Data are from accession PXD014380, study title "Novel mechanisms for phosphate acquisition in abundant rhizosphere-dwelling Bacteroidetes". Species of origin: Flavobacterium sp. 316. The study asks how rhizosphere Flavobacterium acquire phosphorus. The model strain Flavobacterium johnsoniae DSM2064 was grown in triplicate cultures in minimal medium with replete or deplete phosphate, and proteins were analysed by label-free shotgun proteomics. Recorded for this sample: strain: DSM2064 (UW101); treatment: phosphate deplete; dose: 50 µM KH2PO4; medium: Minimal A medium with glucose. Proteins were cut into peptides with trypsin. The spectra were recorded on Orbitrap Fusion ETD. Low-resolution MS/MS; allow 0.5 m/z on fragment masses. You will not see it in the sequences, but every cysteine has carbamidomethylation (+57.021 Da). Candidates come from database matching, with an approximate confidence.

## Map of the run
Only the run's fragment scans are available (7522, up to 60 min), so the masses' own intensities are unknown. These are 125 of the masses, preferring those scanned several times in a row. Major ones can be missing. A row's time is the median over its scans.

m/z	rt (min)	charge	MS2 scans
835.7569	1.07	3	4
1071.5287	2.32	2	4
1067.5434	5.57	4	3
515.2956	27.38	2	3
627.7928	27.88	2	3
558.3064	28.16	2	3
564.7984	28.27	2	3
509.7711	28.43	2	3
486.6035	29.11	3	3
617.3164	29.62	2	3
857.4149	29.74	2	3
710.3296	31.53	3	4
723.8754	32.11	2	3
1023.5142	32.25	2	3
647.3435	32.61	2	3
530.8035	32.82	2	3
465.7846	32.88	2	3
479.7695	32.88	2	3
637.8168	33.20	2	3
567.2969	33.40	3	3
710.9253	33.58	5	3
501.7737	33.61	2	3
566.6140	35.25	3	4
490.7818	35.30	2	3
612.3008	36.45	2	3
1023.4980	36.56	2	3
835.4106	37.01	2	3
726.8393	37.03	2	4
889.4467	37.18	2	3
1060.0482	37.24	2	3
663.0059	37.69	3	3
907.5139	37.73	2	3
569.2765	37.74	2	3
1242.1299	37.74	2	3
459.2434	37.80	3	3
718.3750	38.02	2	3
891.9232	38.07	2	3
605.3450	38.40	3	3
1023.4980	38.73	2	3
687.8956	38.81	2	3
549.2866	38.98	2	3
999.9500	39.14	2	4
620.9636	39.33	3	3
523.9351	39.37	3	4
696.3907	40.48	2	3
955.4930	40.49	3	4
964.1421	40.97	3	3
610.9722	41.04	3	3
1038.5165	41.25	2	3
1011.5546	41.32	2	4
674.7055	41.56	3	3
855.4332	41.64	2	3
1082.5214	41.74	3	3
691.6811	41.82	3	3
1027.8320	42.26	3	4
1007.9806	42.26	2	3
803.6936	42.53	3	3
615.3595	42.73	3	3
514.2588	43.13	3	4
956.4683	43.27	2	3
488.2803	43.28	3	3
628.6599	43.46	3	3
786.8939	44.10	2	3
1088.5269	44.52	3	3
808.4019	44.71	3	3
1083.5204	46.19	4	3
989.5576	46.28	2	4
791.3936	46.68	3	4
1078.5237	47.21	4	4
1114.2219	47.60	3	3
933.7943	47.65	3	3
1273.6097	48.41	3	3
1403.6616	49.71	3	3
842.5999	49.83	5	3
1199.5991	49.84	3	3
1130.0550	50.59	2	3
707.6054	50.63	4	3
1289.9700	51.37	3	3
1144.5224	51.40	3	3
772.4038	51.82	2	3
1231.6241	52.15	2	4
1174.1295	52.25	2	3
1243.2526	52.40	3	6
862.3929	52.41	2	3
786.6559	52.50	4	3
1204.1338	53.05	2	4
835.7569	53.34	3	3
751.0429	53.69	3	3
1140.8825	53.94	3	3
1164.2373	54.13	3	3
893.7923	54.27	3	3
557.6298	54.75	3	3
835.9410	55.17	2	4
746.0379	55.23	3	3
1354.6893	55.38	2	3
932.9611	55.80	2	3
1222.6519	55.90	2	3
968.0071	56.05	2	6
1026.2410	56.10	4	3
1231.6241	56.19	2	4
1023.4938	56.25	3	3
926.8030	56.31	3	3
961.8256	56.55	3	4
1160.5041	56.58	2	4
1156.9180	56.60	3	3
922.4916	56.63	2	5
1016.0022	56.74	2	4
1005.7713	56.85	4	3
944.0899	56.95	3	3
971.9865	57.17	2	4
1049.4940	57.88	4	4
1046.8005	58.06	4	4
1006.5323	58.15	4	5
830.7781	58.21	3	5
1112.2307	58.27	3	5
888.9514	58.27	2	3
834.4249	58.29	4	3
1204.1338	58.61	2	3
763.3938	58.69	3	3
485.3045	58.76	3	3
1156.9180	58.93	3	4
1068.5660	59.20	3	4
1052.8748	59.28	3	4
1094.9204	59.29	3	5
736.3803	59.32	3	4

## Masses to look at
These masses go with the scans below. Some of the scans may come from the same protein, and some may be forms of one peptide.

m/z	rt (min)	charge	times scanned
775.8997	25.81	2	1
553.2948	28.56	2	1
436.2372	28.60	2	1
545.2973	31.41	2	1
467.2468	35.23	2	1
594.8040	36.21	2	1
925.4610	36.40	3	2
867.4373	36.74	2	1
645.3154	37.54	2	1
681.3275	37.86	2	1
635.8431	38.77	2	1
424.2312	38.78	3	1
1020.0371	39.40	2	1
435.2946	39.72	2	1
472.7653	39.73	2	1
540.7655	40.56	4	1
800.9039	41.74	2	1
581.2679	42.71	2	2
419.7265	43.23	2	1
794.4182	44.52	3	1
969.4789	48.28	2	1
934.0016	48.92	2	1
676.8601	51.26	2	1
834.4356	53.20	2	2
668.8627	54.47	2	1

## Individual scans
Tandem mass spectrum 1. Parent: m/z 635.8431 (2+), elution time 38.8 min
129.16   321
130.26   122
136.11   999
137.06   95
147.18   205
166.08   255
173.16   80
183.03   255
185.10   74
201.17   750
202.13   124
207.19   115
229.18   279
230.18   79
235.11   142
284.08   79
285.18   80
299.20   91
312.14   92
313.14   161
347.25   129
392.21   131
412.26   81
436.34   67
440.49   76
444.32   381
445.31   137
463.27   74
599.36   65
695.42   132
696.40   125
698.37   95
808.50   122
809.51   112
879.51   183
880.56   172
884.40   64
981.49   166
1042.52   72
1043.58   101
Call: DLYALNHPSLK, 0.99
Ion assignments:
129.16   321 (y1-H2O)
130.26   122 (n/a)
136.11   999 (imm(Y))
137.06   95 (n/a)
147.18   205 (y1)
166.08   255 (n/a)
173.16   80 (n/a)
183.03   255 (n/a)
185.10   74 (n/a)
201.17   750 (a2)
202.13   124 (n/a)
207.19   115 (n/a)
229.18   279 (b2)
230.18   79 (n/a)
235.11   142 (n/a)
284.08   79 (n/a)
285.18   80 (n/a)
299.20   91 (n/a)
312.14   92 (n/a)
313.14   161 (n/a)
347.25   129 (y3)
392.21   131 (b3)
412.26   81 (n/a)
436.34   67 (n/a)
440.49   76 (y8++)
444.32   381 (y4)
445.31   137 (n/a)
463.27   74 (b4)
599.36   65 (n/a)
695.42   132 (y6)
696.40   125 (n/a)
698.37   95 (n/a)
808.50   122 (y7)
809.51   112 (n/a)
879.51   183 (y8)
880.56   172 (n/a)
884.40   64 (n/a)
981.49   166 (n/a)
1042.52   72 (y9)
1043.58   101 (n/a)

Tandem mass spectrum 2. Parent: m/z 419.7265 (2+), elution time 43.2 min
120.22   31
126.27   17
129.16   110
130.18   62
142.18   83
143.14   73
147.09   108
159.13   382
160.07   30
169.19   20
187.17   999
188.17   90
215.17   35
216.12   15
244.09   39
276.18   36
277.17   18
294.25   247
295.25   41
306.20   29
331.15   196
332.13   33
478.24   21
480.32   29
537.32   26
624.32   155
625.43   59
Call: TISGWFK, 0.90
Ion assignments:
120.22   31 (imm(F))
126.27   17 (n/a)
129.16   110 (y1-H2O)
130.18   62 (n/a)
142.18   83 (n/a)
143.14   73 (n/a)
147.09   108 (y1)
159.13   382 (imm(W))
160.07   30 (n/a)
169.19   20 (n/a)
187.17   999 (a2)
188.17   90 (n/a)
215.17   35 (b2)
216.12   15 (n/a)
244.09   39 (n/a)
276.18   36 (y2-H2O)
277.17   18 (n/a)
294.25   247 (y2)
295.25   41 (n/a)
306.20   29 (n/a)
331.15   196 (a4)
332.13   33 (n/a)
478.24   21 (n/a)
480.32   29 (y3)
537.32   26 (y4)
624.32   155 (y5)
625.43   59 (y5 13C)

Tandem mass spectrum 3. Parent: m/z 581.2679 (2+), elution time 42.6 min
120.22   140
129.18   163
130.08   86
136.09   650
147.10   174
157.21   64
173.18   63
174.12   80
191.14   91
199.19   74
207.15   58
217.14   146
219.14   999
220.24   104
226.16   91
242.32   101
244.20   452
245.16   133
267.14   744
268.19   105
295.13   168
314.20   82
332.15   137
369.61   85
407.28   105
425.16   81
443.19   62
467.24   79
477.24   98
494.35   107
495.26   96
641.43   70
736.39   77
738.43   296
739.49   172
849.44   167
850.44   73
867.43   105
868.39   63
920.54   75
Call: YMEPFSYPK, 0.99
Ion assignments:
120.22   140 (imm(F))
129.18   163 (y1-H2O)
130.08   86 (n/a)
136.09   650 (n/a)
147.10   174 (y1)
157.21   64 (n/a)
173.18   63 (n/a)
174.12   80 (n/a)
191.14   91 (n/a)
199.19   74 (n/a)
207.15   58 (n/a)
217.14   146 (n/a)
219.14   999 (n/a)
220.24   104 (n/a)
226.16   91 (y2-H2O)
242.32   101 (n/a)
244.20   452 (y2)
245.16   133 (n/a)
267.14   744 (a2)
268.19   105 (n/a)
295.13   168 (b2)
314.20   82 (n/a)
332.15   137 (n/a)
369.61   85 (n/a)
407.28   105 (y3)
425.16   81 (n/a)
443.19   62 (n/a)
467.24   79 (n/a)
477.24   98 (y4-NH3)
494.35   107 (y4)
495.26   96 (n/a)
641.43   70 (y5)
736.39   77 (n/a)
738.43   296 (y6)
739.49   172 (y6 13C)
849.44   167 (y7-H2O)
850.44   73 (n/a)
867.43   105 (y7)
868.39   63 (y7 13C)
920.54   75 (n/a)

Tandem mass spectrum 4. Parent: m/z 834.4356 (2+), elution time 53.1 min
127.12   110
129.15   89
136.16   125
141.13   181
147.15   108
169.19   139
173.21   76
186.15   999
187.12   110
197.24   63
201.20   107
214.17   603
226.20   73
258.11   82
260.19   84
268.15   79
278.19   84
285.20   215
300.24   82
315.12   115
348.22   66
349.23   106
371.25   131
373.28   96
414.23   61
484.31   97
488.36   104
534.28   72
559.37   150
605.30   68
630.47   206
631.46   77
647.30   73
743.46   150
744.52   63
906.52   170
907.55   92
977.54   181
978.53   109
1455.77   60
Call: NVAENYAYIAADLIK, 0.99
Ion assignments:
127.12   110 (n/a)
129.15   89 (y1-H2O)
136.16   125 (imm(Y))
141.13   181 (n/a)
147.15   108 (y1)
169.19   139 (n/a)
173.21   76 (n/a)
186.15   999 (a2)
187.12   110 (n/a)
197.24   63 (b2-NH3)
201.20   107 (n/a)
214.17   603 (b2)
226.20   73 (n/a)
258.11   82 (n/a)
260.19   84 (y2)
268.15   79 (b3-NH3)
278.19   84 (n/a)
285.20   215 (b3)
300.24   82 (n/a)
315.12   115 (n/a)
348.22   66 (n/a)
349.23   106 (n/a)
371.25   131 (n/a)
373.28   96 (y3)
414.23   61 (b4)
484.31   97 (n/a)
488.36   104 (y4)
534.28   72 (n/a)
559.37   150 (y5)
605.30   68 (n/a)
630.47   206 (y6)
631.46   77 (y6 13C)
647.30   73 (n/a)
743.46   150 (y7)
744.52   63 (y7 13C)
906.52   170 (y8)
907.55   92 (y8 13C)
977.54   181 (y9)
978.53   109 (y9 13C)
1455.77   60 (n/a)

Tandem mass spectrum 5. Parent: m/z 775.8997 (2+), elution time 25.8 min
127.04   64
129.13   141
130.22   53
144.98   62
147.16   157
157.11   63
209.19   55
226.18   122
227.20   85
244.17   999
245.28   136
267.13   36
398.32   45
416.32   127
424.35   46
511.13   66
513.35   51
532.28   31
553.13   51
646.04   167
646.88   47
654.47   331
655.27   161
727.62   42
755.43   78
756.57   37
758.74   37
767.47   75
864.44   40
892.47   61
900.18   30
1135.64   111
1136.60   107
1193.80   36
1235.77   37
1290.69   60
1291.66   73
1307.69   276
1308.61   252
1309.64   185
Call: RKVEIEHENGDPK, 0.99
Ion assignments:
127.04   64 (n/a)
129.13   141 (a1 or y1-H2O)
130.22   53 (n/a)
144.98   62 (n/a)
147.16   157 (y1)
157.11   63 (n/a)
209.19   55 (n/a)
226.18   122 (y2-H2O)
227.20   85 (n/a)
244.17   999 (y2)
245.28   136 (n/a)
267.13   36 (b2-H2O)
398.32   45 (y4-H2O)
416.32   127 (y4)
424.35   46 (n/a)
511.13   66 (n/a)
513.35   51 (b4)
532.28   31 (n/a)
553.13   51 (n/a)
646.04   167 (n/a)
646.88   47 (n/a)
654.47   331 (b11++)
655.27   161 (n/a)
727.62   42 (n/a)
755.43   78 (b6)
756.57   37 (b6 13C)
758.74   37 (n/a)
767.47   75 (n/a)
864.44   40 (n/a)
892.47   61 (b7)
900.18   30 (n/a)
1135.64   111 (b9)
1136.60   107 (n/a)
1193.80   36 (n/a)
1235.77   37 (n/a)
1290.69   60 (b11-NH3)
1291.66   73 (n/a)
1307.69   276 (b11)
1308.61   252 (b11 13C)
1309.64   185 (n/a)

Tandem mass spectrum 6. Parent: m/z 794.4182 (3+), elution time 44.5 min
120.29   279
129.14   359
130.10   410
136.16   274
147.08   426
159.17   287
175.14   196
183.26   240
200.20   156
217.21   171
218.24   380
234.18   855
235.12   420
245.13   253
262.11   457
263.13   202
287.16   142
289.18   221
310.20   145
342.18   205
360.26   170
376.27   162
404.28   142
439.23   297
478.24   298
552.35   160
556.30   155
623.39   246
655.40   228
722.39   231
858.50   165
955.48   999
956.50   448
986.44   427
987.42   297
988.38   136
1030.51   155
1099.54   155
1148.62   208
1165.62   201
Call: NFNPAIHHVWPIPPDEIAVSK, 0.90
Ion assignments:
120.29   279 (imm(F))
129.14   359 (y1-H2O)
130.10   410 (n/a)
136.16   274 (n/a)
147.08   426 (y1)
159.17   287 (imm(W))
175.14   196 (n/a)
183.26   240 (n/a)
200.20   156 (n/a)
217.21   171 (y2-NH3)
218.24   380 (n/a)
234.18   855 (y2)
235.12   420 (n/a)
245.13   253 (b2-NH3)
262.11   457 (b2)
263.13   202 (n/a)
287.16   142 (n/a)
289.18   221 (n/a)
310.20   145 (n/a)
342.18   205 (n/a)
360.26   170 (n/a)
376.27   162 (b3)
404.28   142 (y4)
439.23   297 (n/a)
478.24   298 (y9++)
552.35   160 (n/a)
556.30   155 (n/a)
623.39   246 (n/a)
655.40   228 (n/a)
722.39   231 (n/a)
858.50   165 (y8)
955.48   999 (y9)
956.50   448 (y9 13C)
986.44   427 (n/a)
987.42   297 (n/a)
988.38   136 (n/a)
1030.51   155 (b9)
1099.54   155 (n/a)
1148.62   208 (y11-NH3)
1165.62   201 (y11)

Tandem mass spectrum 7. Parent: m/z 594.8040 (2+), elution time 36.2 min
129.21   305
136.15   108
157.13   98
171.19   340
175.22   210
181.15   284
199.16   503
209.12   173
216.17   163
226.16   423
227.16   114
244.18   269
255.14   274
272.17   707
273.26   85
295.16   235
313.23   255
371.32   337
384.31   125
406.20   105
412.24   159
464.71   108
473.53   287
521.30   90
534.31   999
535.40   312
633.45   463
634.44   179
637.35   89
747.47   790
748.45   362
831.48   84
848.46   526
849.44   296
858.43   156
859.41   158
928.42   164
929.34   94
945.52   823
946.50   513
Call: ENPTNVYVPR, 0.99
Ion assignments:
129.21   305 (n/a)
136.15   108 (imm(Y))
157.13   98 (y1-H2O)
171.19   340 (n/a)
175.22   210 (y1)
181.15   284 (n/a)
199.16   503 (n/a)
209.12   173 (n/a)
216.17   163 (a2)
226.16   423 (b2-H2O)
227.16   114 (n/a)
244.18   269 (b2)
255.14   274 (y2-NH3)
272.17   707 (y2)
273.26   85 (n/a)
295.16   235 (n/a)
313.23   255 (a3)
371.32   337 (y3)
384.31   125 (n/a)
406.20   105 (n/a)
412.24   159 (n/a)
464.71   108 (n/a)
473.53   287 (y8++)
521.30   90 (y9-H2O++)
534.31   999 (y4)
535.40   312 (y4 13C)
633.45   463 (y5)
634.44   179 (y5 13C)
637.35   89 (b6-H2O)
747.47   790 (y6)
748.45   362 (y6 13C)
831.48   84 (y7-NH3)
848.46   526 (y7)
849.44   296 (y7 13C)
858.43   156 (n/a)
859.41   158 (n/a)
928.42   164 (n/a)
929.34   94 (n/a)
945.52   823 (y8)
946.50   513 (y8 13C)

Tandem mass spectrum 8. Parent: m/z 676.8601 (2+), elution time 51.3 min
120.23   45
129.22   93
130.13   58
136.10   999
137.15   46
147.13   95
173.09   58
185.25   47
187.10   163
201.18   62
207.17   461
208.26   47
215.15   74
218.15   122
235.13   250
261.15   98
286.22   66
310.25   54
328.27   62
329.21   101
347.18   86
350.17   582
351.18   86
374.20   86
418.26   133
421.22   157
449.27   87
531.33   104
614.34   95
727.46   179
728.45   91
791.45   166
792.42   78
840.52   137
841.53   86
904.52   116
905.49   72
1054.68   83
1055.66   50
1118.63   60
Call: YADVILM(ox)LAEAK, 0.99
Ion assignments:
120.23   45 (n/a)
129.22   93 (n/a)
130.13   58 (n/a)
136.10   999 (n/a)
137.15   46 (n/a)
147.13   95 (y1)
173.09   58 (n/a)
185.25   47 (n/a)
187.10   163 (n/a)
201.18   62 (y2-NH3)
207.17   461 (a2)
208.26   47 (n/a)
215.15   74 (n/a)
218.15   122 (y2)
235.13   250 (b2)
261.15   98 (n/a)
286.22   66 (n/a)
310.25   54 (n/a)
328.27   62 (n/a)
329.21   101 (y3-H2O)
347.18   86 (y3)
350.17   582 (b3)
351.18   86 (b3 13C)
374.20   86 (n/a)
418.26   133 (y4)
421.22   157 (a4)
449.27   87 (b4)
531.33   104 (y5)
614.34   95 (n/a)
727.46   179 (n/a)
728.45   91 (n/a)
791.45   166 (y7)
792.42   78 (y7 13C)
840.52   137 (n/a)
841.53   86 (n/a)
904.52   116 (y8)
905.49   72 (y8 13C)
1054.68   83 (n/a)
1055.66   50 (n/a)
1118.63   60 (y10)

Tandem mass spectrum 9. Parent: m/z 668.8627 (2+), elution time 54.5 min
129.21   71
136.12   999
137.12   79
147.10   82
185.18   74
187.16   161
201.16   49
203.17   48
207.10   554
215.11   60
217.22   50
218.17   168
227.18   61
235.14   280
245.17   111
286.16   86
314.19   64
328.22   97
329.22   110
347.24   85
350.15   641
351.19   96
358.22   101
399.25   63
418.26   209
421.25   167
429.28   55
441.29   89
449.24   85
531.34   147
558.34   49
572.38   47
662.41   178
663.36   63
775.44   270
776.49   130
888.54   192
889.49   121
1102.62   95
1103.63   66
Relative to scan 8, the neutral mass is about 15.99 Da lighter. Recurring here: that scan's b2, b3, b4, y1, y2, y3, y4 and y5. Moved by the same mass: scan 8's y7 to 775.44, y8 to 888.54, y10 to 1102.62.
Call: YADVILMLAEAK, 0.99
Ion assignments:
129.21   71 (y1-H2O)
136.12   999 (n/a)
137.12   79 (n/a)
147.10   82 (y1)
185.18   74 (n/a)
187.16   161 (n/a)
201.16   49 (y2-NH3)
203.17   48 (n/a)
207.10   554 (a2)
215.11   60 (n/a)
217.22   50 (b2-H2O)
218.17   168 (y2)
227.18   61 (n/a)
235.14   280 (b2)
245.17   111 (n/a)
286.16   86 (n/a)
314.19   64 (n/a)
328.22   97 (n/a)
329.22   110 (y3-H2O)
347.24   85 (y3)
350.15   641 (b3)
351.19   96 (b3 13C)
358.22   101 (n/a)
399.25   63 (n/a)
418.26   209 (y4)
421.25   167 (a4)
429.28   55 (n/a)
441.29   89 (n/a)
449.24   85 (b4)
531.34   147 (y5)
558.34   49 (n/a)
572.38   47 (n/a)
662.41   178 (y6)
663.36   63 (y6 13C)
775.44   270 (y7)
776.49   130 (y7 13C)
888.54   192 (y8)
889.49   121 (y8 13C)
1102.62   95 (y10)
1103.63   66 (y10 13C)

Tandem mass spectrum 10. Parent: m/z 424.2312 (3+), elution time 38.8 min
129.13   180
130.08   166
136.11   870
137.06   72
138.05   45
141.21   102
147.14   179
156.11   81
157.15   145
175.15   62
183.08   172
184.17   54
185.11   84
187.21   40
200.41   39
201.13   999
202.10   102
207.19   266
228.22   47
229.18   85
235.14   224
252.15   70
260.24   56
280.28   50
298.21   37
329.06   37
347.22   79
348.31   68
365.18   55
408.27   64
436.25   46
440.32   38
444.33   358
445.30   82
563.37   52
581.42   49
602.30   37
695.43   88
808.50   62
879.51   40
The same neutral mass as scan 1, in a different charge state and at about the same time. The peaks in common include scan 1's b2, y1, y3, y4, y6, y7, y8 and y8++.
Call: DLYALNHPSLK, 0.99
Ion assignments:
129.13   180 (y1-H2O)
130.08   166 (n/a)
136.11   870 (imm(Y))
137.06   72 (n/a)
138.05   45 (n/a)
141.21   102 (n/a)
147.14   179 (y1)
156.11   81 (n/a)
157.15   145 (n/a)
175.15   62 (n/a)
183.08   172 (n/a)
184.17   54 (n/a)
185.11   84 (n/a)
187.21   40 (n/a)
200.41   39 (n/a)
201.13   999 (a2)
202.10   102 (n/a)
207.19   266 (n/a)
228.22   47 (n/a)
229.18   85 (b2)
235.14   224 (n/a)
252.15   70 (n/a)
260.24   56 (y2)
280.28   50 (n/a)
298.21   37 (n/a)
329.06   37 (n/a)
347.22   79 (y3)
348.31   68 (n/a)
365.18   55 (n/a)
408.27   64 (n/a)
436.25   46 (n/a)
440.32   38 (y8++)
444.33   358 (y4)
445.30   82 (y4 13C)
563.37   52 (n/a)
581.42   49 (y5)
602.30   37 (n/a)
695.43   88 (y6)
808.50   62 (y7)
879.51   40 (y8)

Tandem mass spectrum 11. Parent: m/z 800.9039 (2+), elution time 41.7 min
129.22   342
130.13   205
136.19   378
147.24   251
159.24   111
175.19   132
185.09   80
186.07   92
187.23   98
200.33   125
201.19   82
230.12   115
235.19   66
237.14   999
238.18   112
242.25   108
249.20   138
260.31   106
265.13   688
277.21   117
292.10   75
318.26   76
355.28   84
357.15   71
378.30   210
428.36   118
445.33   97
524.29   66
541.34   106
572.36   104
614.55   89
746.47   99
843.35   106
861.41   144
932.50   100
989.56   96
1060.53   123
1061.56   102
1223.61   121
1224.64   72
Call: TYLYAKDWDNAIK, 0.99
Ion assignments:
129.22   342 (y1-H2O)
130.13   205 (n/a)
136.19   378 (imm(Y))
147.24   251 (y1)
159.24   111 (imm(W))
175.19   132 (n/a)
185.09   80 (n/a)
186.07   92 (n/a)
187.23   98 (n/a)
200.33   125 (n/a)
201.19   82 (n/a)
230.12   115 (n/a)
235.19   66 (n/a)
237.14   999 (a2)
238.18   112 (n/a)
242.25   108 (y2-H2O)
249.20   138 (n/a)
260.31   106 (y2)
265.13   688 (b2)
277.21   117 (n/a)
292.10   75 (n/a)
318.26   76 (n/a)
355.28   84 (n/a)
357.15   71 (n/a)
378.30   210 (b3)
428.36   118 (b7++ or y4-NH3)
445.33   97 (y4)
524.29   66 (b4-NH3)
541.34   106 (b4)
572.36   104 (n/a)
614.55   89 (n/a)
746.47   99 (y6)
843.35   106 (y7-H2O)
861.41   144 (y7)
932.50   100 (n/a)
989.56   96 (y8)
1060.53   123 (y9)
1061.56   102 (y9 13C)
1223.61   121 (y10)
1224.64   72 (y10 13C)

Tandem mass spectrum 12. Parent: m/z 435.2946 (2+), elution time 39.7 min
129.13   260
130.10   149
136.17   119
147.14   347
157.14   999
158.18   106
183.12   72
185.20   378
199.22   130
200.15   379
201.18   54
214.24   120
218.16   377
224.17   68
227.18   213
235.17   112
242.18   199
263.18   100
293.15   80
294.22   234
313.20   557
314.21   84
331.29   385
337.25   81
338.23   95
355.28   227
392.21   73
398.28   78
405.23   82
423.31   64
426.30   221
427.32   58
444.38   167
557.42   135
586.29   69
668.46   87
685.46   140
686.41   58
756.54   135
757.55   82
Call: IAQLIIAK, 0.99
Ion assignments:
129.13   260 (y1-H2O)
130.10   149 (n/a)
136.17   119 (n/a)
147.14   347 (y1)
157.14   999 (a2)
158.18   106 (n/a)
183.12   72 (n/a)
185.20   378 (b2)
199.22   130 (n/a)
200.15   379 (y2-H2O)
201.18   54 (n/a)
214.24   120 (n/a)
218.16   377 (y2)
224.17   68 (n/a)
227.18   213 (n/a)
235.17   112 (n/a)
242.18   199 (n/a)
263.18   100 (n/a)
293.15   80 (n/a)
294.22   234 (n/a)
313.20   557 (b3)
314.21   84 (n/a)
331.29   385 (y3)
337.25   81 (n/a)
338.23   95 (n/a)
355.28   227 (n/a)
392.21   73 (n/a)
398.28   78 (a4)
405.23   82 (n/a)
423.31   64 (n/a)
426.30   221 (n/a)
427.32   58 (n/a)
444.38   167 (y4)
557.42   135 (y5)
586.29   69 (n/a)
668.46   87 (y6-NH3)
685.46   140 (y6)
686.41   58 (y6 13C)
756.54   135 (y7)
757.55   82 (y7 13C)

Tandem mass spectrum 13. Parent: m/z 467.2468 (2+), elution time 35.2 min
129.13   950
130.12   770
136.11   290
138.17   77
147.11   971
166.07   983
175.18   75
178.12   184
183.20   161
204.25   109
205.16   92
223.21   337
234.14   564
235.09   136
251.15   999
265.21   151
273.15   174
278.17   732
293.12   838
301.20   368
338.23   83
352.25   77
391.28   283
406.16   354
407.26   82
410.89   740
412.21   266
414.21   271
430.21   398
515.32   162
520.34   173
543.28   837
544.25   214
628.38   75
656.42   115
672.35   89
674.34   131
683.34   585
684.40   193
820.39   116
Call: IHYEIMK, 0.99
Ion assignments:
129.13   950 (y1-H2O)
130.12   770 (n/a)
136.11   290 (imm(Y))
138.17   77 (n/a)
147.11   971 (y1)
166.07   983 (n/a)
175.18   75 (n/a)
178.12   184 (n/a)
183.20   161 (n/a)
204.25   109 (n/a)
205.16   92 (n/a)
223.21   337 (a2)
234.14   564 (n/a)
235.09   136 (n/a)
251.15   999 (b2)
265.21   151 (n/a)
273.15   174 (n/a)
278.17   732 (y2)
293.12   838 (n/a)
301.20   368 (n/a)
338.23   83 (n/a)
352.25   77 (n/a)
391.28   283 (y3)
406.16   354 (n/a)
407.26   82 (n/a)
410.89   740 (y6++)
412.21   266 (n/a)
414.21   271 (b3)
430.21   398 (n/a)
515.32   162 (n/a)
520.34   173 (y4)
543.28   837 (b4)
544.25   214 (b4 13C)
628.38   75 (a5)
656.42   115 (b5)
672.35   89 (n/a)
674.34   131 (n/a)
683.34   585 (y5)
684.40   193 (y5 13C)
820.39   116 (y6)

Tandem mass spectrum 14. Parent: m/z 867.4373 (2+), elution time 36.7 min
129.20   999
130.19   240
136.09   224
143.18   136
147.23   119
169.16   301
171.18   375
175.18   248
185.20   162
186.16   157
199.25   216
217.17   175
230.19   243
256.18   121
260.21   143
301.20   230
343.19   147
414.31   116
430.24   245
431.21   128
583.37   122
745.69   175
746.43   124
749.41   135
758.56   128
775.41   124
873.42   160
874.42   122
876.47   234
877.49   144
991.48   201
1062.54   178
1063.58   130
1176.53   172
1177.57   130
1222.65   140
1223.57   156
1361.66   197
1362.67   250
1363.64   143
Call: LMKGQNADTEINMIR, 0.99
Ion assignments:
129.20   999 (n/a)
130.19   240 (n/a)
136.09   224 (n/a)
143.18   136 (n/a)
147.23   119 (n/a)
169.16   301 (n/a)
171.18   375 (n/a)
175.18   248 (y1)
185.20   162 (n/a)
186.16   157 (n/a)
199.25   216 (n/a)
217.17   175 (a2)
230.19   243 (n/a)
256.18   121 (n/a)
260.21   143 (n/a)
301.20   230 (n/a)
343.19   147 (n/a)
414.31   116 (n/a)
430.24   245 (b4)
431.21   128 (n/a)
583.37   122 (n/a)
745.69   175 (y13++)
746.43   124 (n/a)
749.41   135 (n/a)
758.56   128 (n/a)
775.41   124 (y6)
873.42   160 (n/a)
874.42   122 (n/a)
876.47   234 (y7)
877.49   144 (y7 13C)
991.48   201 (y8)
1062.54   178 (y9)
1063.58   130 (y9 13C)
1176.53   172 (y10)
1177.57   130 (y10 13C)
1222.65   140 (n/a)
1223.57   156 (n/a)
1361.66   197 (y12)
1362.67   250 (n/a)
1363.64   143 (n/a)

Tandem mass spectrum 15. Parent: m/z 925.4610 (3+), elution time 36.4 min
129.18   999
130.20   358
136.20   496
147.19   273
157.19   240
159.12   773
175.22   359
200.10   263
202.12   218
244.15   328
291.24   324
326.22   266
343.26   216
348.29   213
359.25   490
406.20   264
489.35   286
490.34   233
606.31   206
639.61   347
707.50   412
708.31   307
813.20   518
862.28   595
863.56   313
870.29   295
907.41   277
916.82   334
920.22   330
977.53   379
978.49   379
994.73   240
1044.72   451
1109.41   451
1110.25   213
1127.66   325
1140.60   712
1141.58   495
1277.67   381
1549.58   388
Call: WGDAKETYAKPLHHYN(deam)GSVIYPAR, 0.90
Ion assignments:
129.18   999 (n/a)
130.20   358 (n/a)
136.20   496 (imm(Y))
147.19   273 (n/a)
157.19   240 (y1-H2O)
159.12   773 (imm(W))
175.22   359 (y1)
200.10   263 (n/a)
202.12   218 (n/a)
244.15   328 (b2)
291.24   324 (n/a)
326.22   266 (y3-NH3)
343.26   216 (y3)
348.29   213 (n/a)
359.25   490 (b3)
406.20   264 (n/a)
489.35   286 (y9++ or y4-NH3)
490.34   233 (n/a)
606.31   206 (n/a)
639.61   347 (y11++)
707.50   412 (n/a)
708.31   307 (n/a)
813.20   518 (y14++)
862.28   595 (n/a)
863.56   313 (y23+++)
870.29   295 (n/a)
907.41   277 (n/a)
916.82   334 (n/a)
920.22   330 (n/a)
977.53   379 (y9)
978.49   379 (n/a)
994.73   240 (n/a)
1044.72   451 (y18++)
1109.41   451 (y19++)
1110.25   213 (n/a)
1127.66   325 (n/a)
1140.60   712 (y10)
1141.58   495 (y10 13C)
1277.67   381 (y11)
1549.58   388 (n/a)

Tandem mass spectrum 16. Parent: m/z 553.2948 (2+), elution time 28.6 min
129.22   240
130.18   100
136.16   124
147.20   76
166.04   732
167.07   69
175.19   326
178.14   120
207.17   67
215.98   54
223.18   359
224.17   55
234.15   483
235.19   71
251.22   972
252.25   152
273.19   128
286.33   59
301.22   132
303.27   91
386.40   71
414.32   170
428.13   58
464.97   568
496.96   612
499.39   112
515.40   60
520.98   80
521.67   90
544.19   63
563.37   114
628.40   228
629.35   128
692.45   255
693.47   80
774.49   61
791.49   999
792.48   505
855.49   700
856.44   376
Compared with scan 13, this peptide measures about 172.10 Da heavier. The peaks in common include scan 13's b2 and b3. Shifted by that mass, divided by the ion's charge: scan 13's y3 to 563.37 (y4 here), y4 to 692.45 (y5 here), y5 to 855.49 (y6 here), y6++ to 496.96 (y7++ here).
Call: IHYEIM(ox)KR, 0.99
Ion assignments:
129.22   240 (n/a)
130.18   100 (n/a)
136.16   124 (imm(Y))
147.20   76 (n/a)
166.04   732 (n/a)
167.07   69 (n/a)
175.19   326 (y1)
178.14   120 (n/a)
207.17   67 (n/a)
215.98   54 (n/a)
223.18   359 (a2)
224.17   55 (n/a)
234.15   483 (n/a)
235.19   71 (n/a)
251.22   972 (b2)
252.25   152 (n/a)
273.19   128 (n/a)
286.33   59 (y2-NH3)
301.22   132 (n/a)
303.27   91 (y2)
386.40   71 (a3)
414.32   170 (b3)
428.13   58 (n/a)
464.97   568 (n/a)
496.96   612 (y7++)
499.39   112 (n/a)
515.40   60 (a4)
520.98   80 (n/a)
521.67   90 (n/a)
544.19   63 (n/a)
563.37   114 (y4)
628.40   228 (a5)
629.35   128 (n/a)
692.45   255 (y5)
693.47   80 (y5 13C)
774.49   61 (n/a)
791.49   999 (n/a)
792.48   505 (n/a)
855.49   700 (y6)
856.44   376 (y6 13C)

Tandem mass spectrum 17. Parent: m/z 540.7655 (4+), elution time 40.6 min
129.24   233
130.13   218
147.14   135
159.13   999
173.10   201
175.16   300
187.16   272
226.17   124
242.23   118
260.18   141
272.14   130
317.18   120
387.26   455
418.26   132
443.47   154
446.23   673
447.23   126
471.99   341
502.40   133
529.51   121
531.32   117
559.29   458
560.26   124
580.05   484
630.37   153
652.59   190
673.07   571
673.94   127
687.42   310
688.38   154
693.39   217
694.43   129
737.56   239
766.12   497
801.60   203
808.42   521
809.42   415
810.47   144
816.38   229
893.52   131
Call: RCELAGEWTDRHFDLVR, 0.99
Ion assignments:
129.24   233 (a1)
130.13   218 (n/a)
147.14   135 (n/a)
159.13   999 (imm(W))
173.10   201 (n/a)
175.16   300 (y1)
187.16   272 (n/a)
226.17   124 (n/a)
242.23   118 (n/a)
260.18   141 (n/a)
272.14   130 (n/a)
317.18   120 (b2)
387.26   455 (y3)
418.26   132 (a3)
443.47   154 (n/a)
446.23   673 (b3)
447.23   126 (b3 13C)
471.99   341 (y7++)
502.40   133 (y4)
529.51   121 (y8++)
531.32   117 (a4)
559.29   458 (b4)
560.26   124 (b4 13C)
580.05   484 (y9++)
630.37   153 (b5)
652.59   190 (n/a)
673.07   571 (y10++)
673.94   127 (n/a)
687.42   310 (b6)
688.38   154 (b6 13C)
693.39   217 (n/a)
694.43   129 (n/a)
737.56   239 (y11++)
766.12   497 (y12++)
801.60   203 (y13++)
808.42   521 (n/a)
809.42   415 (n/a)
810.47   144 (n/a)
816.38   229 (b7)
893.52   131 (n/a)

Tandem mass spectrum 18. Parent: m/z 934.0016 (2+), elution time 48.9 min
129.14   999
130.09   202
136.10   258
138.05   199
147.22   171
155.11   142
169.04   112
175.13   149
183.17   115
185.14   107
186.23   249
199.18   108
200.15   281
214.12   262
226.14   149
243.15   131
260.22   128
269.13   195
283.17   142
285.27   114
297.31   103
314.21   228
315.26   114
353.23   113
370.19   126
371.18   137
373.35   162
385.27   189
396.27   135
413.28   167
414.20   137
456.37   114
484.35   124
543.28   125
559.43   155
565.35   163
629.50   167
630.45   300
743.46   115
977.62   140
Relative to scan 4, the neutral mass is about 199.13 Da heavier. The peaks in common include that scan's y1, y2, y3, y5, y6, y7 and y9. Shifted by that mass: that scan's b2 to 413.28 (b4 here), b3 to 484.35 (b5 here).
Call: AKNVAENYAYIAADLIK, 0.99
Ion assignments:
129.14   999 (y1-H2O)
130.09   202 (n/a)
136.10   258 (imm(Y))
138.05   199 (n/a)
147.22   171 (y1)
155.11   142 (n/a)
169.04   112 (n/a)
175.13   149 (n/a)
183.17   115 (b2-NH3)
185.14   107 (n/a)
186.23   249 (n/a)
199.18   108 (n/a)
200.15   281 (b2)
214.12   262 (n/a)
226.14   149 (n/a)
243.15   131 (n/a)
260.22   128 (y2)
269.13   195 (n/a)
283.17   142 (n/a)
285.27   114 (n/a)
297.31   103 (b3-NH3)
314.21   228 (b3)
315.26   114 (n/a)
353.23   113 (n/a)
370.19   126 (n/a)
371.18   137 (n/a)
373.35   162 (y3)
385.27   189 (a4)
396.27   135 (b4-NH3)
413.28   167 (b4)
414.20   137 (n/a)
456.37   114 (a5)
484.35   124 (b5)
543.28   125 (n/a)
559.43   155 (y5)
565.35   163 (n/a)
629.50   167 (n/a)
630.45   300 (y6)
743.46   115 (y7)
977.62   140 (y9)

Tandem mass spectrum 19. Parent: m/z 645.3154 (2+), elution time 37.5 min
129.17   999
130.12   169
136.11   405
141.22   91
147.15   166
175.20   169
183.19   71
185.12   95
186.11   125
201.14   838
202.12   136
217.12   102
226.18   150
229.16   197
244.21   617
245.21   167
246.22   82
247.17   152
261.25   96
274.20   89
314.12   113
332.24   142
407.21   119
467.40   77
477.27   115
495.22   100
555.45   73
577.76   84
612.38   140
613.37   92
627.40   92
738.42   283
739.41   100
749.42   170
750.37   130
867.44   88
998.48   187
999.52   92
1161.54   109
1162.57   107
Compared with scan 3, the neutral mass is about 128.09 Da heavier. Shared peaks include that scan's y1, y2, y3, y6 and y7.
Call: KYMEPFSYPK, 0.99
Ion assignments:
129.17   999 (y1-H2O)
130.12   169 (n/a)
136.11   405 (imm(Y))
141.22   91 (n/a)
147.15   166 (y1)
175.20   169 (n/a)
183.19   71 (n/a)
185.12   95 (n/a)
186.11   125 (n/a)
201.14   838 (n/a)
202.12   136 (n/a)
217.12   102 (n/a)
226.18   150 (y2-H2O)
229.16   197 (n/a)
244.21   617 (y2)
245.21   167 (n/a)
246.22   82 (n/a)
247.17   152 (n/a)
261.25   96 (n/a)
274.20   89 (b2-H2O)
314.12   113 (n/a)
332.24   142 (n/a)
407.21   119 (y3)
467.40   77 (n/a)
477.27   115 (y4-NH3)
495.22   100 (n/a)
555.45   73 (n/a)
577.76   84 (n/a)
612.38   140 (n/a)
613.37   92 (n/a)
627.40   92 (n/a)
738.42   283 (y6)
739.41   100 (y6 13C)
749.42   170 (n/a)
750.37   130 (n/a)
867.44   88 (y7)
998.48   187 (y8)
999.52   92 (y8 13C)
1161.54   109 (y9)
1162.57   107 (n/a)

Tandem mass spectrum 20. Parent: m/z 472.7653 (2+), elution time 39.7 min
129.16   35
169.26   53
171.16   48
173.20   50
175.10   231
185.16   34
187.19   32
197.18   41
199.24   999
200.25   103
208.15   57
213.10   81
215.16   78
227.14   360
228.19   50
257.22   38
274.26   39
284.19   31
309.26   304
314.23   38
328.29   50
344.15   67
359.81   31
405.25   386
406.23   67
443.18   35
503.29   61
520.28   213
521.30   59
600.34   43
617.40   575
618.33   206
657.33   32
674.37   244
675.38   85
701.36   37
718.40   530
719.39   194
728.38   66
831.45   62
Call: LITPDMVR, 0.99
Ion assignments:
129.16   35 (n/a)
169.26   53 (n/a)
171.16   48 (n/a)
173.20   50 (n/a)
175.10   231 (y1)
185.16   34 (n/a)
187.19   32 (n/a)
197.18   41 (n/a)
199.24   999 (a2)
200.25   103 (n/a)
208.15   57 (n/a)
213.10   81 (n/a)
215.16   78 (n/a)
227.14   360 (b2)
228.19   50 (n/a)
257.22   38 (y2-NH3)
274.26   39 (y2)
284.19   31 (n/a)
309.26   304 (y5++)
314.23   38 (n/a)
328.29   50 (b3)
344.15   67 (n/a)
359.81   31 (y6++)
405.25   386 (y3)
406.23   67 (y3 13C)
443.18   35 (n/a)
503.29   61 (y4-NH3)
520.28   213 (y4)
521.30   59 (y4 13C)
600.34   43 (y5-NH3)
617.40   575 (y5)
618.33   206 (y5 13C)
657.33   32 (n/a)
674.37   244 (n/a)
675.38   85 (n/a)
701.36   37 (y6-NH3)
718.40   530 (y6)
719.39   194 (y6 13C)
728.38   66 (n/a)
831.45   62 (y7)

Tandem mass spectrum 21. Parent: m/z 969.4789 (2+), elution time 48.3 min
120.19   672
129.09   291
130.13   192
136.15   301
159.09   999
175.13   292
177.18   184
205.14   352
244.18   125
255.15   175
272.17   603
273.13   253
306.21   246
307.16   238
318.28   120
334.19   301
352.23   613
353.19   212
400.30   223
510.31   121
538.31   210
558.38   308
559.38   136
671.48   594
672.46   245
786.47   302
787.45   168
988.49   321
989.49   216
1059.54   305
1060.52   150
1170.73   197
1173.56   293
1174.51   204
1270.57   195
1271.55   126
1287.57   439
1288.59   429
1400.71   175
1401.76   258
Call: GFFWLNNASDDIGTKPR, 0.99
Ion assignments:
120.19   672 (imm(F))
129.09   291 (n/a)
130.13   192 (n/a)
136.15   301 (n/a)
159.09   999 (imm(W))
175.13   292 (y1)
177.18   184 (a2)
205.14   352 (b2)
244.18   125 (n/a)
255.15   175 (y2-NH3)
272.17   603 (y2)
273.13   253 (n/a)
306.21   246 (n/a)
307.16   238 (n/a)
318.28   120 (n/a)
334.19   301 (b3-H2O)
352.23   613 (b3)
353.19   212 (b3 13C)
400.30   223 (y3)
510.31   121 (a4)
538.31   210 (b4)
558.38   308 (y5)
559.38   136 (y5 13C)
671.48   594 (y6)
672.46   245 (y6 13C)
786.47   302 (y7)
787.45   168 (y7 13C)
988.49   321 (y9)
989.49   216 (y9 13C)
1059.54   305 (y10)
1060.52   150 (y10 13C)
1170.73   197 (n/a)
1173.56   293 (y11)
1174.51   204 (y11 13C)
1270.57   195 (y12-NH3)
1271.55   126 (y12-NH3 13C)
1287.57   439 (y12)
1288.59   429 (y12 13C)
1400.71   175 (y13)
1401.76   258 (n/a)

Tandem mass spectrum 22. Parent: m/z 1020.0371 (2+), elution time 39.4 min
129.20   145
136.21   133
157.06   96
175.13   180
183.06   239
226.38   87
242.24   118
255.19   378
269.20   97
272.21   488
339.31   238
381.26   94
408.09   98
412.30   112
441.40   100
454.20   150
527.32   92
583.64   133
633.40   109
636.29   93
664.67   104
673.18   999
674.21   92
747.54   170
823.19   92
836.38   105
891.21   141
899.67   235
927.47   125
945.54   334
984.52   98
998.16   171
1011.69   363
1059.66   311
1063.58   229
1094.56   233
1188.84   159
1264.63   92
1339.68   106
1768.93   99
Relative to scan 7, this peptide measures about 850.47 Da heavier. Recurring here: scan 7's y1, y2, y5, y6 and y8. Shifted by that mass: that scan's b2 to 1094.56 (b10 here).
Call: AGIPIQDRENPTNVYVPR, 0.99
Ion assignments:
129.20   145 (b2)
136.21   133 (imm(Y))
157.06   96 (y1-H2O)
175.13   180 (y1)
183.06   239 (n/a)
226.38   87 (n/a)
242.24   118 (b3)
255.19   378 (y2-NH3)
269.20   97 (n/a)
272.21   488 (y2)
339.31   238 (b4)
381.26   94 (n/a)
408.09   98 (n/a)
412.30   112 (n/a)
441.40   100 (n/a)
454.20   150 (n/a)
527.32   92 (n/a)
583.64   133 (n/a)
633.40   109 (y5)
636.29   93 (n/a)
664.67   104 (n/a)
673.18   999 (y11++)
674.21   92 (n/a)
747.54   170 (y6)
823.19   92 (n/a)
836.38   105 (n/a)
891.21   141 (n/a)
899.67   235 (y15++)
927.47   125 (y8-H2O)
945.54   334 (y8)
984.52   98 (y17++)
998.16   171 (n/a)
1011.69   363 (n/a)
1059.66   311 (y9)
1063.58   229 (n/a)
1094.56   233 (b10)
1188.84   159 (y10)
1264.63   92 (n/a)
1339.68   106 (n/a)
1768.93   99 (n/a)

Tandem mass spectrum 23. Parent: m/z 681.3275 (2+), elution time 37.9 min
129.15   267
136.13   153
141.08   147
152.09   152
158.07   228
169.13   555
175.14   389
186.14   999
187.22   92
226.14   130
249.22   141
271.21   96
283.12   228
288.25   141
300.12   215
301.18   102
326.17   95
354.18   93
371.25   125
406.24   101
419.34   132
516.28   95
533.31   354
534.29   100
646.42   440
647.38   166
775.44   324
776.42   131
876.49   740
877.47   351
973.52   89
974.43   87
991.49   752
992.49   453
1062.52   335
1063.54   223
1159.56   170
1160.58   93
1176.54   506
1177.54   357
Against scan 14, the neutral mass is about 372.22 Da lighter. Shared peaks include that scan's y1, y6, y7, y8, y9 and y10.
Call: GQNADTEINMIR, 0.99
Ion assignments:
129.15   267 (n/a)
136.13   153 (n/a)
141.08   147 (n/a)
152.09   152 (n/a)
158.07   228 (a2 or y1-NH3)
169.13   555 (b2-NH3)
175.14   389 (y1)
186.14   999 (b2)
187.22   92 (n/a)
226.14   130 (n/a)
249.22   141 (n/a)
271.21   96 (y2-NH3)
283.12   228 (b3-NH3)
288.25   141 (y2)
300.12   215 (b3)
301.18   102 (n/a)
326.17   95 (n/a)
354.18   93 (b4-NH3)
371.25   125 (b4)
406.24   101 (n/a)
419.34   132 (y3)
516.28   95 (y4-NH3)
533.31   354 (y4)
534.29   100 (y4 13C)
646.42   440 (y5)
647.38   166 (y5 13C)
775.44   324 (y6)
776.42   131 (y6 13C)
876.49   740 (y7)
877.47   351 (y7 13C)
973.52   89 (y8-H2O)
974.43   87 (n/a)
991.49   752 (y8)
992.49   453 (y8 13C)
1062.52   335 (y9)
1063.54   223 (y9 13C)
1159.56   170 (y10-NH3 or a11)
1160.58   93 (n/a)
1176.54   506 (y10)
1177.54   357 (y10 13C)

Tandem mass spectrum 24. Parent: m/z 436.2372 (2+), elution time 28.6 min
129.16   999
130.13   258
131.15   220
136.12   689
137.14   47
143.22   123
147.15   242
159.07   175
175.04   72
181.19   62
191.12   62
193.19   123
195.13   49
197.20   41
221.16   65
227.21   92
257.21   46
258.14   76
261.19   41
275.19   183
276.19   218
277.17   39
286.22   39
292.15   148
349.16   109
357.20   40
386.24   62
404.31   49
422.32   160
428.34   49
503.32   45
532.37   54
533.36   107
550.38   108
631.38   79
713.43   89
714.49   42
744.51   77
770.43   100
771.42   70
Call: TGYQFKK, 0.95
Ion assignments:
129.16   999 (y1-H2O)
130.13   258 (n/a)
131.15   220 (n/a)
136.12   689 (imm(Y))
137.14   47 (n/a)
143.22   123 (n/a)
147.15   242 (y1)
159.07   175 (b2)
175.04   72 (n/a)
181.19   62 (n/a)
191.12   62 (n/a)
193.19   123 (n/a)
195.13   49 (n/a)
197.20   41 (n/a)
221.16   65 (n/a)
227.21   92 (n/a)
257.21   46 (y2-H2O)
258.14   76 (y2-NH3)
261.19   41 (n/a)
275.19   183 (y2)
276.19   218 (n/a)
277.17   39 (n/a)
286.22   39 (n/a)
292.15   148 (n/a)
349.16   109 (n/a)
357.20   40 (y5++)
386.24   62 (n/a)
404.31   49 (y3-H2O)
422.32   160 (y3)
428.34   49 (n/a)
503.32   45 (n/a)
532.37   54 (y4-H2O)
533.36   107 (y4-NH3)
550.38   108 (y4)
631.38   79 (n/a)
713.43   89 (y5)
714.49   42 (y5 13C)
744.51   77 (n/a)
770.43   100 (y6)
771.42   70 (n/a)

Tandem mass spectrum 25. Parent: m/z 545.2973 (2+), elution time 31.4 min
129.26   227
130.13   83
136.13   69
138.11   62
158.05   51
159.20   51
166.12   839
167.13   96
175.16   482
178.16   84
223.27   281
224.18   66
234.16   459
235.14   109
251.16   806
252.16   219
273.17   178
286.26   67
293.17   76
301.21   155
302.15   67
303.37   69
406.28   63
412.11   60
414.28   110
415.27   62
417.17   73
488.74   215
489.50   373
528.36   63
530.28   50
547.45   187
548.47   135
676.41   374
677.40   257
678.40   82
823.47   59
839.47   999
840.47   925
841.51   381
Compared with scan 16, the neutral mass is about 16.00 Da lighter. The peaks in common include scan 16's b2, b3, y1 and y2. Shifted by that mass, divided by the ion's charge: that scan's y4 to 547.45, y5 to 676.41, y6 to 839.47, y7++ to 488.74.
Call: IHYEIMKR, 0.99
Ion assignments:
129.26   227 (n/a)
130.13   83 (n/a)
136.13   69 (imm(Y))
138.11   62 (n/a)
158.05   51 (y1-NH3)
159.20   51 (n/a)
166.12   839 (n/a)
167.13   96 (n/a)
175.16   482 (y1)
178.16   84 (n/a)
223.27   281 (a2)
224.18   66 (n/a)
234.16   459 (n/a)
235.14   109 (n/a)
251.16   806 (b2)
252.16   219 (n/a)
273.17   178 (n/a)
286.26   67 (y2-NH3)
293.17   76 (n/a)
301.21   155 (n/a)
302.15   67 (n/a)
303.37   69 (y2)
406.28   63 (n/a)
412.11   60 (n/a)
414.28   110 (b3)
415.27   62 (n/a)
417.17   73 (y3-NH3)
488.74   215 (y7++)
489.50   373 (n/a)
528.36   63 (n/a)
530.28   50 (y4-NH3)
547.45   187 (y4)
548.47   135 (n/a)
676.41   374 (y5)
677.40   257 (n/a)
678.40   82 (n/a)
823.47   59 (n/a)
839.47   999 (y6)
840.47   925 (n/a)
841.51   381 (n/a)

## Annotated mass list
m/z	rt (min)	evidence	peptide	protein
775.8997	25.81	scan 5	RKVEIEHENGDPK	uxuA
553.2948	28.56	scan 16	IHYEIM(ox)KR	RagB/SusD domain-containing protein (A0A444VSV8)
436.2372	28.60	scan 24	TGYQFKK	RagB/SusD domain-containing protein (A0A444VSV8)
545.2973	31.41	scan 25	IHYEIMKR	RagB/SusD domain-containing protein (A0A444VSV8)
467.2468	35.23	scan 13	IHYEIMK	RagB/SusD domain-containing protein (A0A444VSV8)
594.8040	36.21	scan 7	ENPTNVYVPR	RagB/SusD domain-containing protein (A0A444VSV8)
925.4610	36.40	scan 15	WGDAKETYAKPLHHYN(deam)GSVIYPAR	RagB/SusD domain-containing protein (A0A444VSV8)
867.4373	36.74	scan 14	LMKGQNADTEINMIR	RagB/SusD domain-containing protein (A0A444VSV8)
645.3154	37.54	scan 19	KYMEPFSYPK	RagB/SusD domain-containing protein (A0A444VSV8)
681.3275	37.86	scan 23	GQNADTEINMIR	RagB/SusD domain-containing protein (A0A444VSV8)
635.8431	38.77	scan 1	DLYALNHPSLK	Phosphoinositide phospholipase C, Ca2+-dependent (A0ABY0M5N5)
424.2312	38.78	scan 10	DLYALNHPSLK	Phosphoinositide phospholipase C, Ca2+-dependent (A0ABY0M5N5)
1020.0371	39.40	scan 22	AGIPIQDRENPTNVYVPR	RagB/SusD domain-containing protein (A0A444VSV8)
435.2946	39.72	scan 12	IAQLIIAK	dut
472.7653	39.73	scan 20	LITPDMVR	Phosphoinositide phospholipase C, Ca2+-dependent (A0ABY0M5N5)
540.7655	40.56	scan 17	RCELAGEWTDRHFDLVR	RagB/SusD domain-containing protein (A0A444VSV8)
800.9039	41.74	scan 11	TYLYAKDWDNAIK	RagB/SusD domain-containing protein (A0A444VSV8)
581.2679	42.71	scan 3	YMEPFSYPK	RagB/SusD domain-containing protein (A0A444VSV8)
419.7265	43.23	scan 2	TISGWFK	Internalin-J (A0AAC9CYQ5)
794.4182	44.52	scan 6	NFNPAIHHVWPIPPDEIAVSK	RagB/SusD domain-containing protein (A0A444VSV8)
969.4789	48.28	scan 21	GFFWLNNASDDIGTKPR	RagB/SusD domain-containing protein (A0A444VSV8)
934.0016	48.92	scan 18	AKNVAENYAYIAADLIK	RagB/SusD domain-containing protein (A0A444VSV8)
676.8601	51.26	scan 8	YADVILM(ox)LAEAK	RagB/SusD domain-containing protein (A0A444VSV8)
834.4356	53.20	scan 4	NVAENYAYIAADLIK	RagB/SusD domain-containing protein (A0A444VSV8)
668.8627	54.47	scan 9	YADVILMLAEAK	RagB/SusD domain-containing protein (A0A444VSV8)

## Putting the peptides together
- Scans 1, 10 and 20: 2 peptides of Phosphoinositide phospholipase C, Ca2+-dependent (SAMN02927916_4102, A0ABY0M5N5, Flavobacterium anhuiense). These scans cover residues 199-206 and 243-253 of its 354 residues.
- Scans 3, 4, 6, 7, 8, 9, 11, 13, 14, 15, 16, 17, 18, 19, 21, 22, 23, 24 and 25: 17 peptides of RagB/SusD domain-containing protein (NU08_4293, A0A444VSV8, Flavobacterium anhuiense). These scans cover residues 64-80, 104-111, 156-190, 221-233, 350-365, 394-420 and 441-502 of its 511 residues.